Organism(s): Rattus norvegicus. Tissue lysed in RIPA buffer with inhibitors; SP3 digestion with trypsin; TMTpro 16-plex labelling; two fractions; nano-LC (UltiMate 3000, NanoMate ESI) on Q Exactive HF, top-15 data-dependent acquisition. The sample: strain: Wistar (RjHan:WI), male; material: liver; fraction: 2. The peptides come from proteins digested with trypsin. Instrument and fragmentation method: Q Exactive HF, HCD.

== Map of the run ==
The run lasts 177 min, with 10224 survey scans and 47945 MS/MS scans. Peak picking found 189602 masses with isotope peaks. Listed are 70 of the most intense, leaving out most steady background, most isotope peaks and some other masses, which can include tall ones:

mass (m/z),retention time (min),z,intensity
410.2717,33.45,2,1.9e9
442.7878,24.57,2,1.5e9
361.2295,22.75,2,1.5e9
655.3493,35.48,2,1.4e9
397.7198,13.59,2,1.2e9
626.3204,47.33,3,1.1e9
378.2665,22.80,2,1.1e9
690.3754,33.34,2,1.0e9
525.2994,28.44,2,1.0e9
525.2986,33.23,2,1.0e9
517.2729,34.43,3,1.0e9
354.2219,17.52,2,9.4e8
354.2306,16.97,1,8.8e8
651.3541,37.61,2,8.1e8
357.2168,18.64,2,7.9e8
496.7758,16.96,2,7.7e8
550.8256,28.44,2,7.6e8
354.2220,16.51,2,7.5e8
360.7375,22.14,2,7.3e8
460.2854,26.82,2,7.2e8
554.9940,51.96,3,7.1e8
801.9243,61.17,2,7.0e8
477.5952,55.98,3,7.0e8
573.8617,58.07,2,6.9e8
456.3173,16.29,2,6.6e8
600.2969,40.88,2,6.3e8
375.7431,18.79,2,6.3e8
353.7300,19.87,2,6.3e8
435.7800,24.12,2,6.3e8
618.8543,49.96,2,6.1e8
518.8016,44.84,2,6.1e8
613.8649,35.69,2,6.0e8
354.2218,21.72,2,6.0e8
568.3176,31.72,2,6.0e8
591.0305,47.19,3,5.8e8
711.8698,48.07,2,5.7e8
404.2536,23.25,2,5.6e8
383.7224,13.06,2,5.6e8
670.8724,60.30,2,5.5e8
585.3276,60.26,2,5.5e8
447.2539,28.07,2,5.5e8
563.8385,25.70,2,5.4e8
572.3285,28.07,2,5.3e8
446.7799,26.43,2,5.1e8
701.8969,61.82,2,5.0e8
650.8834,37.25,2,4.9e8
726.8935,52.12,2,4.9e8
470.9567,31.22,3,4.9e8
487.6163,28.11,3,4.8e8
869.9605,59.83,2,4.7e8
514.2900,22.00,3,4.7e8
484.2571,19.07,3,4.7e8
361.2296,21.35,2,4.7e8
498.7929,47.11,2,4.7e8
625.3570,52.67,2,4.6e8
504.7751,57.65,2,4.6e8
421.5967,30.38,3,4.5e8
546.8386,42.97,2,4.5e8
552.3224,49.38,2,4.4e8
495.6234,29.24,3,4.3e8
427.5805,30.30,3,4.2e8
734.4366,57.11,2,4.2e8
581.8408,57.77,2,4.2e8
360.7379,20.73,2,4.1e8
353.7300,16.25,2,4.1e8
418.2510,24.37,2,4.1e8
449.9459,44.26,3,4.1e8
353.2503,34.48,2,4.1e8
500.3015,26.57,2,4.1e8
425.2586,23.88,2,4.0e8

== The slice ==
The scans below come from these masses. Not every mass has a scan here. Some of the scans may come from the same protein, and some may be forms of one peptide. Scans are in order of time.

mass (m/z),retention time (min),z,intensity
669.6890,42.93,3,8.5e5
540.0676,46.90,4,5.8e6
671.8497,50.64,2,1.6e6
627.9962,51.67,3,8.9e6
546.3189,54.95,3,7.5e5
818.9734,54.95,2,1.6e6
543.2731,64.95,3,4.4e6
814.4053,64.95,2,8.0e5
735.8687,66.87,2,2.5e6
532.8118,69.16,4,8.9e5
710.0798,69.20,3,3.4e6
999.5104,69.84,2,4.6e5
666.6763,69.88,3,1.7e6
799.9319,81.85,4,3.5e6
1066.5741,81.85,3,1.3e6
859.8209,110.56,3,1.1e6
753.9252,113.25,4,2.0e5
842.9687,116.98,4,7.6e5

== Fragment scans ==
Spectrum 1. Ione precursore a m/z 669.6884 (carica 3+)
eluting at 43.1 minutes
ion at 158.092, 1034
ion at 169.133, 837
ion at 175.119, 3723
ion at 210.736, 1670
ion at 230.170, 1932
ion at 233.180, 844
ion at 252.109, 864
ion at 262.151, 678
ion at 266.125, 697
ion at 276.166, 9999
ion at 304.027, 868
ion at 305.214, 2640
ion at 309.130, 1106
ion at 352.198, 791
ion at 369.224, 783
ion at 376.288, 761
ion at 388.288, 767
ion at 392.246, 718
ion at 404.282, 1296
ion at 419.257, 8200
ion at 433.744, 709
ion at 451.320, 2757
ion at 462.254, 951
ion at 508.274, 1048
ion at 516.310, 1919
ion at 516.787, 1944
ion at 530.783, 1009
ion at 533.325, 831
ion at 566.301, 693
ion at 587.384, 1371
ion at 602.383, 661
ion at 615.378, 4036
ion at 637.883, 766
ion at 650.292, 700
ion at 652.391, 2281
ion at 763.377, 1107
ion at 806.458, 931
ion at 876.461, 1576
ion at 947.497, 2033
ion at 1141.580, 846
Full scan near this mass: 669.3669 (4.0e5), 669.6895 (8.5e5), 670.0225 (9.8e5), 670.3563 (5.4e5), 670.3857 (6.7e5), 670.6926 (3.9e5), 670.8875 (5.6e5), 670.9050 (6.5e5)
Interpretation: [TMTpro]-NPVHNGHALLMQDTR
How sure: 0.99
Next best: -
From: 3'-phosphoadenosine 5'-phosphosulfate synthase 2 (Papss2, F7FL77)
Fragment ions: 158.092 -> y1-NH3 | 175.119 -> y1 | 252.109 -> int. HN | 266.125 -> int. GHA | 276.166 -> y2 | 305.214 -> tag ion | 309.130 -> int. HNG | 419.257 -> b1 | 433.744 -> b5^2 | 462.254 -> b6^2 | 516.310 -> b2 | 530.783 -> b7^2 | 566.301 -> b8^2 | 587.384 -> a3 | 615.378 -> b3 | 650.292 -> y5 | 763.377 -> y6 | 876.461 -> y7 | 947.497 -> y8 | 1141.580 -> y10

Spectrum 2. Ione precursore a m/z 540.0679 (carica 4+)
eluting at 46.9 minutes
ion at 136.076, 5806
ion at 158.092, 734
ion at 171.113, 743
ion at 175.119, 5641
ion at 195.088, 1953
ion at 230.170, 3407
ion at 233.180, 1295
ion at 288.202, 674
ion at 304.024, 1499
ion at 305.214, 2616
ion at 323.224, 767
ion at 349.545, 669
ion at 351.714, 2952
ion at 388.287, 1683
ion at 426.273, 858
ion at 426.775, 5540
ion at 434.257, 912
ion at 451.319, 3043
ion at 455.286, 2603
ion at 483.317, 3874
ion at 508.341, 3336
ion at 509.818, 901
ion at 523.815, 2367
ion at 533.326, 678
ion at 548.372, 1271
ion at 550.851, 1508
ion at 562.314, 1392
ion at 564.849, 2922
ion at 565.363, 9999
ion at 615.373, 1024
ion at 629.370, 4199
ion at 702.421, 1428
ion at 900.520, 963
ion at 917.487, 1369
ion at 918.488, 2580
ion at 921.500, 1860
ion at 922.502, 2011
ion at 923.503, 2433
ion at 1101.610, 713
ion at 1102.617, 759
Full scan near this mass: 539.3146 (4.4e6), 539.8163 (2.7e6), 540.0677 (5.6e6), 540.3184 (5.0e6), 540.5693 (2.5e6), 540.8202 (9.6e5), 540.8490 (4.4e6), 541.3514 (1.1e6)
Interpretation: [TMTpro]-K[TMTpro]DLYEPTHGGK[TMTpro]
How sure: 0.99
Next best: -
From: 3'-phosphoadenosine 5'-phosphosulfate synthase 2 (Papss2, F7FL77)
Fragment ions: 136.076 -> imm(Y) | 195.088 -> int. HG | 305.214 -> tag ion | 351.714 -> y4^2 | 426.775 -> b2^2 | 451.319 -> y1 | 483.317 -> b3^2 | 508.341 -> y2 | 564.849 -> b4^2 | 565.363 -> y3 | 629.370 -> b5^2 | 702.421 -> y4 | 900.520 -> y6

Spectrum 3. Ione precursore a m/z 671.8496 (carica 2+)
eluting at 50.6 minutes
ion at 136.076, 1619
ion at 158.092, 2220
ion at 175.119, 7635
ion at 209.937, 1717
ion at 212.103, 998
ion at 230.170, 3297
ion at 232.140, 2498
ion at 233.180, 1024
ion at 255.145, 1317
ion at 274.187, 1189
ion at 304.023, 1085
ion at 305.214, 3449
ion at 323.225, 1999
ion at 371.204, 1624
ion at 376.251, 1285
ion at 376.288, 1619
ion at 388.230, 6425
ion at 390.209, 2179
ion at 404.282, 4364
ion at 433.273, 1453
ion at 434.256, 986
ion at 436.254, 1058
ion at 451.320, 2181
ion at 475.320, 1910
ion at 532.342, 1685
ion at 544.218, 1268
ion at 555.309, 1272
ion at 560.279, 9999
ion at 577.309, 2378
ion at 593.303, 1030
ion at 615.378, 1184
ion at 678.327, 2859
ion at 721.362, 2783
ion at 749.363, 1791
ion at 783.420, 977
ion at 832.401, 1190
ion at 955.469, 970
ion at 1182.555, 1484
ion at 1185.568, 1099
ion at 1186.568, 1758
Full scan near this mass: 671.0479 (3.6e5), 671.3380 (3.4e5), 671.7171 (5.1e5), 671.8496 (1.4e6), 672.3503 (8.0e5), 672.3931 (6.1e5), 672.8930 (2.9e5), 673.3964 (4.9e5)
Interpretation: [TMTpro]-YSLDGDNVR
How sure: 0.99
Next best: -
From: 3'-phosphoadenosine 5'-phosphosulfate synthase 2 (Papss2, F7FL77)
Fragment ions: 136.076 -> imm(Y) | 158.092 -> y1-NH3 | 175.119 -> y1 | 274.187 -> y2 | 305.214 -> tag ion | 371.204 -> y3-NH3 | 388.230 -> y3 | 555.309 -> b2 | 560.279 -> y5 | 783.420 -> b4 | 955.469 -> b6

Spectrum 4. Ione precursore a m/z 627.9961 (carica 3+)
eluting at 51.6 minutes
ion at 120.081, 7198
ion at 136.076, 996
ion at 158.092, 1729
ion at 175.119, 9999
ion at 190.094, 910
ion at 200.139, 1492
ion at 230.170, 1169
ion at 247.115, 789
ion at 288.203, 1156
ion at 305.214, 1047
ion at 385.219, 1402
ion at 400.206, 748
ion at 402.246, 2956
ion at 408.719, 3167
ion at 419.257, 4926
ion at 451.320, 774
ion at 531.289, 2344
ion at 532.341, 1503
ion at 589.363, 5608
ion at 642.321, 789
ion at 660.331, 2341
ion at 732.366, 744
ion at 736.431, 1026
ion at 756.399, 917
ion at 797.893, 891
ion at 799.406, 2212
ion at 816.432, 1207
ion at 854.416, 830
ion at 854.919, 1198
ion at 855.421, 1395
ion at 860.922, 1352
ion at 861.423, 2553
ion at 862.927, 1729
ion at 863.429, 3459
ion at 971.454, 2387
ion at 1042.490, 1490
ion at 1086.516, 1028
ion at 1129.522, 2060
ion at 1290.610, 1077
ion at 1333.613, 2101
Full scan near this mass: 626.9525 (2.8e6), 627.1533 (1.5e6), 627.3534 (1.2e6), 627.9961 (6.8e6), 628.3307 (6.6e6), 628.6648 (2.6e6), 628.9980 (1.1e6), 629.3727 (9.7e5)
Interpretation: [TMTpro]-NLGFSAGDREENIR
How sure: 0.99
Next best: -
From: 3'-phosphoadenosine 5'-phosphosulfate synthase 2 (Papss2, F7FL77)
Fragment ions: 120.081 -> imm(F) | 158.092 -> y1-NH3 | 175.119 -> y1 | 288.203 -> y2 | 305.214 -> tag ion | 385.219 -> y3-NH3 | 400.206 -> y6-NH3^2 | 402.246 -> y3 | 408.719 -> y6^2 | 419.257 -> b1 | 531.289 -> y4 | 532.341 -> b2 | 589.363 -> b3 | 642.321 -> y5-H2O | 660.331 -> y5 | 732.366 -> y13^2 | 736.431 -> b4 | 797.893 -> b12^2 | 799.406 -> y6-NH3 | 816.432 -> y6 | 971.454 -> y8-NH3 | 1042.490 -> y9-NH3 | 1129.522 -> y10-NH3 | 1333.613 -> y12-NH3

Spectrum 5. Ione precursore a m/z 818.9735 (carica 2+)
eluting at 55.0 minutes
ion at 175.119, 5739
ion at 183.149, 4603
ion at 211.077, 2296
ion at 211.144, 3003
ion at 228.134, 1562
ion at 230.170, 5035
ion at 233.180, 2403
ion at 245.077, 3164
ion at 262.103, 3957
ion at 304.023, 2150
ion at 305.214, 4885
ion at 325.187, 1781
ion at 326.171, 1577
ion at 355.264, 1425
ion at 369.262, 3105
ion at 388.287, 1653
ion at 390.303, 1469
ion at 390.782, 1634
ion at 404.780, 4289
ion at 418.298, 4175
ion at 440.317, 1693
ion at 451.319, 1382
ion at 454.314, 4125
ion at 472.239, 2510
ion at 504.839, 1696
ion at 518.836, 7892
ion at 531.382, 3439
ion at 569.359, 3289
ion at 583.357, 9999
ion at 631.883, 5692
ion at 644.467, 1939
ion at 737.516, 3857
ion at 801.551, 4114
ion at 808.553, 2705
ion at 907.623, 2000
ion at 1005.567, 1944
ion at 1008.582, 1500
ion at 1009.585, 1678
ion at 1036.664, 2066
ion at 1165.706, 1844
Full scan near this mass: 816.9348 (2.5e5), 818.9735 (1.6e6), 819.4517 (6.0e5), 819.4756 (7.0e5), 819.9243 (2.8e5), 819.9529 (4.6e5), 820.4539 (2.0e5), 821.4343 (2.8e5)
Interpretation: [TMTpro]-K[TMTpro]AVEEPLNE
How sure: 0.99
Next best: -
From: Leukocyte surface antigen CD47 (Cd47, A0A8L2R5X3)
Fragment ions: 245.077 -> y2-NH3 | 262.103 -> y2 | 305.214 -> tag ion | 325.187 -> int. PLN | 472.239 -> y4 | 518.836 -> b4^2 | 583.357 -> b5^2 | 631.883 -> b6^2 | 737.516 -> b1 | 808.553 -> b2 | 907.623 -> b3 | 1036.664 -> b4 | 1165.706 -> b5

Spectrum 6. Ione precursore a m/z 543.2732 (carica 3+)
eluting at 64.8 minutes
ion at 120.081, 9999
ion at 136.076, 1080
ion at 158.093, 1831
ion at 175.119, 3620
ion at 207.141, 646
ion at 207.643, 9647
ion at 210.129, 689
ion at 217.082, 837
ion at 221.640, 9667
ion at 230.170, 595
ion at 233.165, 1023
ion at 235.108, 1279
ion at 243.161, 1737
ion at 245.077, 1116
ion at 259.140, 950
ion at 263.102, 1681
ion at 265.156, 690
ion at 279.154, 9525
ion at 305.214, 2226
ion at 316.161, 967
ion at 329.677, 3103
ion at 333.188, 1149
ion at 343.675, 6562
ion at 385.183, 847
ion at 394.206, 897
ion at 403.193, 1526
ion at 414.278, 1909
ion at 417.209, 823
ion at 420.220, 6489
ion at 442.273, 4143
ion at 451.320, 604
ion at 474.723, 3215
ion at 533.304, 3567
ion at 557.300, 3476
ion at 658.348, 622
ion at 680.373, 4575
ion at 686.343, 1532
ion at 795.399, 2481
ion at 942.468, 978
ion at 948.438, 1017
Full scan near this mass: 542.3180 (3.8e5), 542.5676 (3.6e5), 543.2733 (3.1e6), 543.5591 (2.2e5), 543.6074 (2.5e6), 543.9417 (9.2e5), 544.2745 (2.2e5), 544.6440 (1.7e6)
Interpretation: [TMTpro]-HDEFDFISGTR
How sure: 0.99
Next best: -
From: 3'-phosphoadenosine 5'-phosphosulfate synthase 2 (Papss2, F7FL77)
Fragment ions: 120.081 -> imm(F) | 158.093 -> y1-NH3 | 175.119 -> y1 | 217.082 -> int. DE-CO | 221.640 -> b1^2 | 235.108 -> int. FD-CO | 245.077 -> int. DE | 259.140 -> y2-NH3 | 263.102 -> int. FD | 279.154 -> b2^2 | 305.214 -> tag ion | 316.161 -> y3-NH3 | 333.188 -> y3 | 343.675 -> b3^2 | 403.193 -> y4-NH3 | 414.278 -> a1 | 417.209 -> b4^2 | 420.220 -> y4 | 442.273 -> b1 | 474.723 -> b5^2 | 533.304 -> y5 | 557.300 -> b2 | 658.348 -> a3 | 680.373 -> y6 | 686.343 -> b3 | 795.399 -> y7 | 942.468 -> y8 | 948.438 -> b5

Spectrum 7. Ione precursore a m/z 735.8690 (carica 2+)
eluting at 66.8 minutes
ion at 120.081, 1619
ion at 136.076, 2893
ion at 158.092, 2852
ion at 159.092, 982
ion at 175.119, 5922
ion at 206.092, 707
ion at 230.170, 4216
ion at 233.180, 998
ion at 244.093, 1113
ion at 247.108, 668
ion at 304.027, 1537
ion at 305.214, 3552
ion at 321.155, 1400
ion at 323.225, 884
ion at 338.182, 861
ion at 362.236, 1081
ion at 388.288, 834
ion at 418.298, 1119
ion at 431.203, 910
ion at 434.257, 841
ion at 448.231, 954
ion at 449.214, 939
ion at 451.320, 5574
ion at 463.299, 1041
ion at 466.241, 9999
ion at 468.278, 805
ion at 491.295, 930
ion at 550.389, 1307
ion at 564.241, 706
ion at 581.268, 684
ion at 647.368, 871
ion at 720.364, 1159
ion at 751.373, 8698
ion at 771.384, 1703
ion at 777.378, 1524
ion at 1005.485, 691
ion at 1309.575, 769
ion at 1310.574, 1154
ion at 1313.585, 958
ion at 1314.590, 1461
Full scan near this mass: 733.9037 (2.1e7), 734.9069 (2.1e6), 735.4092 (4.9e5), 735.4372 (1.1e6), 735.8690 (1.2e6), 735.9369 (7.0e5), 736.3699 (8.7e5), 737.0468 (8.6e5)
Interpretation: [TMTpro]-WNDGLDQYR
How sure: 0.99
Next best: -
From: 3'-phosphoadenosine 5'-phosphosulfate synthase 2 (Papss2, F7FL77)
Fragment ions: 136.076 -> imm(Y) | 158.092 -> y1-NH3 | 159.092 -> imm(W) | 175.119 -> y1 | 244.093 -> int. DQ | 305.214 -> tag ion | 321.155 -> y2-NH3 | 338.182 -> y2 | 448.231 -> y3-H2O | 449.214 -> y3-NH3 | 463.299 -> a1 | 466.241 -> y3 | 491.295 -> b1 | 564.241 -> y4-NH3 | 581.268 -> y4 | 720.364 -> b3 | 751.373 -> y6 | 777.378 -> b4

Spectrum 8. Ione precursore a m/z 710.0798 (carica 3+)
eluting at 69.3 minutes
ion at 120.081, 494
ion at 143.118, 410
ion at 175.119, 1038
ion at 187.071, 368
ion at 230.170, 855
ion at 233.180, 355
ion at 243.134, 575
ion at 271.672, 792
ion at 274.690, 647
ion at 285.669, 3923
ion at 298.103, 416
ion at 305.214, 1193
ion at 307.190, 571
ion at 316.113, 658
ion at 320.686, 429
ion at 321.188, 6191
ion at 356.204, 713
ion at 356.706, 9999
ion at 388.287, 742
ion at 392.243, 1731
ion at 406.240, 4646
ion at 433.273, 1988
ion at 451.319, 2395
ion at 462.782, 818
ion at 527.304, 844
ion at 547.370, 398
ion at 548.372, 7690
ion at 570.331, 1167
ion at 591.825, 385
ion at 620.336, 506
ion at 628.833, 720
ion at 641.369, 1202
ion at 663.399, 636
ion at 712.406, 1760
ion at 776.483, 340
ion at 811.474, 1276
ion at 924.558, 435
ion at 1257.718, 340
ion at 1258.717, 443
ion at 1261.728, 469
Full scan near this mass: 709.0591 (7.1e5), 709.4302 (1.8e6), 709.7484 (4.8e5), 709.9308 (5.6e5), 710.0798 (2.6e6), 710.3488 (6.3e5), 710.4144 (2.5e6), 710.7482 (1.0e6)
Interpretation: [TMTpro]-QHAAVLEEGILDPK[TMTpro]
How sure: 0.99
Next best: -
From: 3'-phosphoadenosine 5'-phosphosulfate synthase 2 (Papss2, F7FL77)
Fragment ions: 187.071 -> int. EG | 243.134 -> int. LE | 274.690 -> y2^2 | 285.669 -> b2^2 | 298.103 -> int. EEG-H2O | 305.214 -> tag ion | 316.113 -> int. EEG | 321.188 -> b3^2 | 356.706 -> b4^2 | 406.240 -> b5^2 | 433.273 -> b1 | 451.319 -> y1 | 462.782 -> b6^2 | 527.304 -> b7^2 | 548.372 -> y2 | 570.331 -> b2 | 591.825 -> b8^2 | 620.336 -> b9^2 | 641.369 -> b3 | 663.399 -> y3 | 712.406 -> b4 | 776.483 -> y4 | 811.474 -> b5 | 924.558 -> b6

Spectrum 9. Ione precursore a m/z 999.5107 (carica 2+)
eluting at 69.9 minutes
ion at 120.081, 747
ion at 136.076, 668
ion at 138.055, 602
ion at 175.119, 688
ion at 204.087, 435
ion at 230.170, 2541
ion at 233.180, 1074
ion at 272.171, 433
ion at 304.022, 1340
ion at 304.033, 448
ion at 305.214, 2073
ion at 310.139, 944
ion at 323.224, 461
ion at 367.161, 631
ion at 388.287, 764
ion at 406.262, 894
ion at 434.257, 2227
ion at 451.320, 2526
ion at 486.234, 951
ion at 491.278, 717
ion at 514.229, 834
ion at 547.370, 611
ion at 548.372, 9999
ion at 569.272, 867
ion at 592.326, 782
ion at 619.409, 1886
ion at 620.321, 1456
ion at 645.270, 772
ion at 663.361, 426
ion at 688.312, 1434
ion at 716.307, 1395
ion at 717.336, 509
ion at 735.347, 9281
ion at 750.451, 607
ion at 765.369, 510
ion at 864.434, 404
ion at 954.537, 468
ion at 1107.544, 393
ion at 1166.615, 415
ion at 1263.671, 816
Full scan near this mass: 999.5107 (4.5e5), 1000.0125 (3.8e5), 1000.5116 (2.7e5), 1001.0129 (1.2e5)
Interpretation: [TMTpro]-EGEDPPDGFMAPK[TMTpro]
How sure: 0.99
Next best: -
From: 3'-phosphoadenosine 5'-phosphosulfate synthase 2 (Papss2, F7FL77)
Fragment ions: 120.081 -> imm(F) | 305.214 -> tag ion | 310.139 -> int. DPP | 367.161 -> int. PPDG | 406.262 -> a1 | 434.257 -> b1 | 451.320 -> y1 | 491.278 -> b2 | 514.229 -> int. PPDGF | 548.372 -> y2 | 592.326 -> a3 | 619.409 -> y3 | 620.321 -> b3 | 645.270 -> int. PPDGFM | 717.336 -> b4-H2O | 735.347 -> b4 | 750.451 -> y4 | 954.537 -> y6 | 1166.615 -> y8 | 1263.671 -> y9

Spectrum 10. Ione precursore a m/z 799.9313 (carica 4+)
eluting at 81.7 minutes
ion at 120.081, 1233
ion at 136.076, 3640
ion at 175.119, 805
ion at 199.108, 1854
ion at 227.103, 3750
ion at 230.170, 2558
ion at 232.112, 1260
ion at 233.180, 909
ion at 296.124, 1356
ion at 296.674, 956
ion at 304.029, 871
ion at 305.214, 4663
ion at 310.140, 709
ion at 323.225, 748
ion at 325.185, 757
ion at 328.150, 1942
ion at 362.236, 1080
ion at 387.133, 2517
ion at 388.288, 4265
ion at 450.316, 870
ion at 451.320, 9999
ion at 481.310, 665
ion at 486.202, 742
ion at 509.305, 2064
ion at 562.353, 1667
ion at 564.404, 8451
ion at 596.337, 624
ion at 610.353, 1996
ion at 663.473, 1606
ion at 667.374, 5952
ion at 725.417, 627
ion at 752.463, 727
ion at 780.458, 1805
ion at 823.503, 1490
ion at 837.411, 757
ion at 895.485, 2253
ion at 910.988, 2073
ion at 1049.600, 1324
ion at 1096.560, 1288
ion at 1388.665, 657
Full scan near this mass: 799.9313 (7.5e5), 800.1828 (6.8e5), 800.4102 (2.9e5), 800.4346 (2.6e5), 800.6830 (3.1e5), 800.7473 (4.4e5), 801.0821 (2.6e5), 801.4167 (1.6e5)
Interpretation: [TMTpro]-GFTGIDSNYEK[TMTpro]PETPEC[Carbamidomethyl]VLK[TMTpro]
How sure: 0.99
Next best: -
From: 3'-phosphoadenosine 5'-phosphosulfate synthase 2 (Papss2, F7FL77)
Fragment ions: 120.081 -> imm(F) | 136.076 -> imm(Y) | 199.108 -> int. TP | 227.103 -> int. PE | 305.214 -> tag ion | 310.140 -> int. PET-H2O | 328.150 -> int. PET | 362.236 -> b1 | 387.133 -> int. PEC[Carbamidomethyl] | 451.320 -> y1 | 481.310 -> a2 | 486.202 -> int. PEC[Carbamidomethyl]V | 509.305 -> b2 | 562.353 -> int. EK[TMTpro] | 564.404 -> y2 | 610.353 -> b3 | 663.473 -> y3 | 667.374 -> b4 | 725.417 -> int. YEK[TMTpro] | 752.463 -> a5 | 780.458 -> b5 | 823.503 -> y4 | 895.485 -> b6 | 910.988 -> b11^2 | 1049.600 -> y6 | 1096.560 -> b8 | 1388.665 -> b10

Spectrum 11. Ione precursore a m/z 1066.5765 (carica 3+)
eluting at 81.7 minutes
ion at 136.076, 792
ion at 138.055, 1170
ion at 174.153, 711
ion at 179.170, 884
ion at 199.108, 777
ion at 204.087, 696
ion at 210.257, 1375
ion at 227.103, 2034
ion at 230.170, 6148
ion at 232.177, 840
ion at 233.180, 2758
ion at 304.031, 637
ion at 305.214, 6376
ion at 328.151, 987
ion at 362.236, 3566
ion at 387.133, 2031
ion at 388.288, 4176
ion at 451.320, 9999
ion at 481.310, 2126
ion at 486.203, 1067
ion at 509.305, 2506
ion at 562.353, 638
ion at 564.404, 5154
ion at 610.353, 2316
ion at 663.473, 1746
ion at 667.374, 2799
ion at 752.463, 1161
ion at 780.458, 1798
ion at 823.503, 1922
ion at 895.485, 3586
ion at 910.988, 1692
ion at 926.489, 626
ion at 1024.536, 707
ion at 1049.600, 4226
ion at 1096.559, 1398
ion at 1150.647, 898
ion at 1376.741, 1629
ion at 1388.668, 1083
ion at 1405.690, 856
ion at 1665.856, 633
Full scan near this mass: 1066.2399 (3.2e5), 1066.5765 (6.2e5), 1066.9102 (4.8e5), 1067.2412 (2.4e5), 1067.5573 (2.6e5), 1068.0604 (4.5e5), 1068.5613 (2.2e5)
Interpretation: [TMTpro]-GFTGIDSNYEK[TMTpro]PETPEC[Carbamidomethyl]VLK[TMTpro] with an M+1 precursor
How sure: 0.99
Next best: -
From: 3'-phosphoadenosine 5'-phosphosulfate synthase 2 (Papss2, F7FL77)
Fragment ions: 136.076 -> imm(Y) | 199.108 -> int. TP | 227.103 -> int. PE | 305.214 -> tag ion | 328.151 -> int. PET | 362.236 -> b1 | 387.133 -> int. PEC[Carbamidomethyl] | 451.320 -> y1 | 481.310 -> a2 | 486.203 -> int. PEC[Carbamidomethyl]V | 509.305 -> b2 | 562.353 -> int. EK[TMTpro] | 564.404 -> y2 | 610.353 -> b3 | 663.473 -> y3 | 667.374 -> b4 | 752.463 -> a5 | 780.458 -> b5 | 823.503 -> y4 | 895.485 -> b6 | 910.988 -> b11^2 | 1049.600 -> y6 | 1096.559 -> b8 | 1150.647 -> y7 | 1376.741 -> y9 | 1388.668 -> b10

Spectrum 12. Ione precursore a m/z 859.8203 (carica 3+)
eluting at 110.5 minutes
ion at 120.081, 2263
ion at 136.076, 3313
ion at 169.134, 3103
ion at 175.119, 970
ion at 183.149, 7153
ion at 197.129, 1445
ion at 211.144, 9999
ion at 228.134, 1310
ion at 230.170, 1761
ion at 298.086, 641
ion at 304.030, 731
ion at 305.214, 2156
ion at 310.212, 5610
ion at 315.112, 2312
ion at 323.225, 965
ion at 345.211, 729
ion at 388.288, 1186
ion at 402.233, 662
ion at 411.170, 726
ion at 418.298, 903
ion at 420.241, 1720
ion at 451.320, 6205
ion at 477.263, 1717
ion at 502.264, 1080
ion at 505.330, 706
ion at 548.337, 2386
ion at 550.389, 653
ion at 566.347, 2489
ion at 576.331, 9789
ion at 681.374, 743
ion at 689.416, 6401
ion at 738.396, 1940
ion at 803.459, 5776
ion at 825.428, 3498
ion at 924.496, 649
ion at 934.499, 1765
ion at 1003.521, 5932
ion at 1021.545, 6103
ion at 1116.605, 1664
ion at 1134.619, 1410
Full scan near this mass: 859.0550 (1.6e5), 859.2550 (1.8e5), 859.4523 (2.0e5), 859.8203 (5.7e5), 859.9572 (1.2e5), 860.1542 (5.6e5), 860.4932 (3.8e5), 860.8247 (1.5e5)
Interpretation: [TMTpro]-DGVINMSIPIVLPVSGDDK[TMTpro]
How sure: 0.95
Next best: -
From: 3'-phosphoadenosine 5'-phosphosulfate synthase 2 (Papss2, F7FL77)
Fragment ions: 169.134 -> int. PV-CO | 183.149 -> int. IP-CO | 197.129 -> int. PV | 211.144 -> int. IP | 228.134 -> int. IN | 305.214 -> tag ion | 310.212 -> int. PIV | 420.241 -> b1 | 451.320 -> y1 | 477.263 -> b2 | 548.337 -> a3 | 566.347 -> y2 | 576.331 -> b3 | 681.374 -> y3 | 689.416 -> b4 | 738.396 -> y4 | 803.459 -> b5 | 825.428 -> y5 | 924.496 -> y6 | 934.499 -> b6 | 1003.521 -> b7-H2O | 1116.605 -> b8-H2O | 1134.619 -> b8

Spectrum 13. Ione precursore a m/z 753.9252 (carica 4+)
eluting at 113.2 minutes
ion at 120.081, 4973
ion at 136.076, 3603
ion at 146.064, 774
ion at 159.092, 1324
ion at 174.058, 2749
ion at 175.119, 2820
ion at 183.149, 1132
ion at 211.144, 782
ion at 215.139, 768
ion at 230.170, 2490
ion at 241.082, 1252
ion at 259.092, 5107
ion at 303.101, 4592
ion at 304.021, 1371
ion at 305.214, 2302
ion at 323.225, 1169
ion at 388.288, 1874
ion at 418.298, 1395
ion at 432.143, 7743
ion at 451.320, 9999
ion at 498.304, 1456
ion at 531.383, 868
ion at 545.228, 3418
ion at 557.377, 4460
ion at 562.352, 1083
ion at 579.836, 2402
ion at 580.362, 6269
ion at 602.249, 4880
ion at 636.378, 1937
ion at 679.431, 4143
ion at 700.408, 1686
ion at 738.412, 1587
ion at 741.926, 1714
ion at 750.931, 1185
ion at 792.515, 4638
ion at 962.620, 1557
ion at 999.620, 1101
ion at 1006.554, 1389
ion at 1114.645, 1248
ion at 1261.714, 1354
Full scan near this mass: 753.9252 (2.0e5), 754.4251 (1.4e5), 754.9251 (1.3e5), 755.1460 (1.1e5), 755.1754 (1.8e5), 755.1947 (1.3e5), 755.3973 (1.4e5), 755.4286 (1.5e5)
Interpretation: [TMTpro]-EK[TMTpro]EYLQTLHFDTLLDGVILR with an M+1 precursor
How sure: 0.85
Next best: another sequence or form (confidence 0.15)
From: 3'-phosphoadenosine 5'-phosphosulfate synthase 2 (Papss2, F7FL77)
Fragment ions: 120.081 -> imm(F) | 136.076 -> imm(Y) | 175.119 -> y1 | 305.214 -> tag ion | 498.304 -> b3^2 | 557.377 -> y5 | 579.836 -> b4^2 | 636.378 -> b5^2 | 700.408 -> b6^2 | 741.926 -> b7-H2O^2 | 750.931 -> b7^2 | 999.620 -> y9 | 1114.645 -> y10 | 1261.714 -> y11

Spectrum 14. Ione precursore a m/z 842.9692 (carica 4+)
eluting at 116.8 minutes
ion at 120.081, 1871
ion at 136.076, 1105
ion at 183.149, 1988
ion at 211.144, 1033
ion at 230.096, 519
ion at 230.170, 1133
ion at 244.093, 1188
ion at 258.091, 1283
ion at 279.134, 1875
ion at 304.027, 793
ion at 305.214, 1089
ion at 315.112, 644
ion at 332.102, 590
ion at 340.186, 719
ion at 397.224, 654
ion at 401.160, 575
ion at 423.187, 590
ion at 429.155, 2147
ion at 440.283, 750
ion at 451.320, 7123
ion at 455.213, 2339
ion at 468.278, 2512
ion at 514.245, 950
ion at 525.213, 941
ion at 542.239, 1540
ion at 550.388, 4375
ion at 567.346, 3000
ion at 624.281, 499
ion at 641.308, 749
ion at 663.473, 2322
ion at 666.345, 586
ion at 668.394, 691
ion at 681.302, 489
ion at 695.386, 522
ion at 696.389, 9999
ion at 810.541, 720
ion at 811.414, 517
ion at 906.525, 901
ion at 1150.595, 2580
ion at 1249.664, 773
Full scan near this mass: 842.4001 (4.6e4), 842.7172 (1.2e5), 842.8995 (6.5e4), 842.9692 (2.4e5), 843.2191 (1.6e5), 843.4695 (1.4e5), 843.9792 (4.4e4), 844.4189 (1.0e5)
Interpretation: unassigned

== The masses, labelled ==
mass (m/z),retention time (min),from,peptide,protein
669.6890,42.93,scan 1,[TMTpro]-NPVHNGHALLMQDTR,Papss2
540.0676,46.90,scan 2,[TMTpro]-K[TMTpro]DLYEPTHGGK[TMTpro],Papss2
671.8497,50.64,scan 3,[TMTpro]-YSLDGDNVR,Papss2
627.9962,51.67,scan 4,[TMTpro]-NLGFSAGDREENIR,Papss2
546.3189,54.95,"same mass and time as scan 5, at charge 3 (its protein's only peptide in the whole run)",[TMTpro]-K[TMTpro]AVEEPLNE,Cd47 (rests on one peptide)
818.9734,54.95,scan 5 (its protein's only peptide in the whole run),[TMTpro]-K[TMTpro]AVEEPLNE,Cd47 (rests on one peptide)
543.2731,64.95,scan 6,[TMTpro]-HDEFDFISGTR,Papss2
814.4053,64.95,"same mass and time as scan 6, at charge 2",[TMTpro]-HDEFDFISGTR,Papss2
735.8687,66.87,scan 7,[TMTpro]-WNDGLDQYR,Papss2
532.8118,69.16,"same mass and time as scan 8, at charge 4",[TMTpro]-QHAAVLEEGILDPK[TMTpro],Papss2
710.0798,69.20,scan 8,[TMTpro]-QHAAVLEEGILDPK[TMTpro],Papss2
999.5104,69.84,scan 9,[TMTpro]-EGEDPPDGFMAPK[TMTpro],Papss2
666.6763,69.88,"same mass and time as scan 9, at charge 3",[TMTpro]-EGEDPPDGFMAPK[TMTpro],Papss2
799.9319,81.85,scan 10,[TMTpro]-GFTGIDSNYEK[TMTpro]PETPEC[Carbamidomethyl]VLK[TMTpro],Papss2
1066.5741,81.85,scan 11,[TMTpro]-GFTGIDSNYEK[TMTpro]PETPEC[Carbamidomethyl]VLK[TMTpro] with an M+1 precursor,Papss2
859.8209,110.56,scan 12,[TMTpro]-DGVINMSIPIVLPVSGDDK[TMTpro],Papss2
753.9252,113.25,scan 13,[TMTpro]-EK[TMTpro]EYLQTLHFDTLLDGVILR with an M+1 precursor,Papss2
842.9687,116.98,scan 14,unlabelled,-

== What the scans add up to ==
- Scans 1, 2, 3, 4, 6, 7, 8, 9, 10, 11, 12 and 13: 11 peptides of 3'-phosphoadenosine 5'-phosphosulfate synthase 2 (Papss2, F7FL77). These scans cover residues 73-81, 87-100, 173-192, 273-311, 383-391, 416-430, 465-478, 528-538, 574-584 and 591-603 of its 619 residues.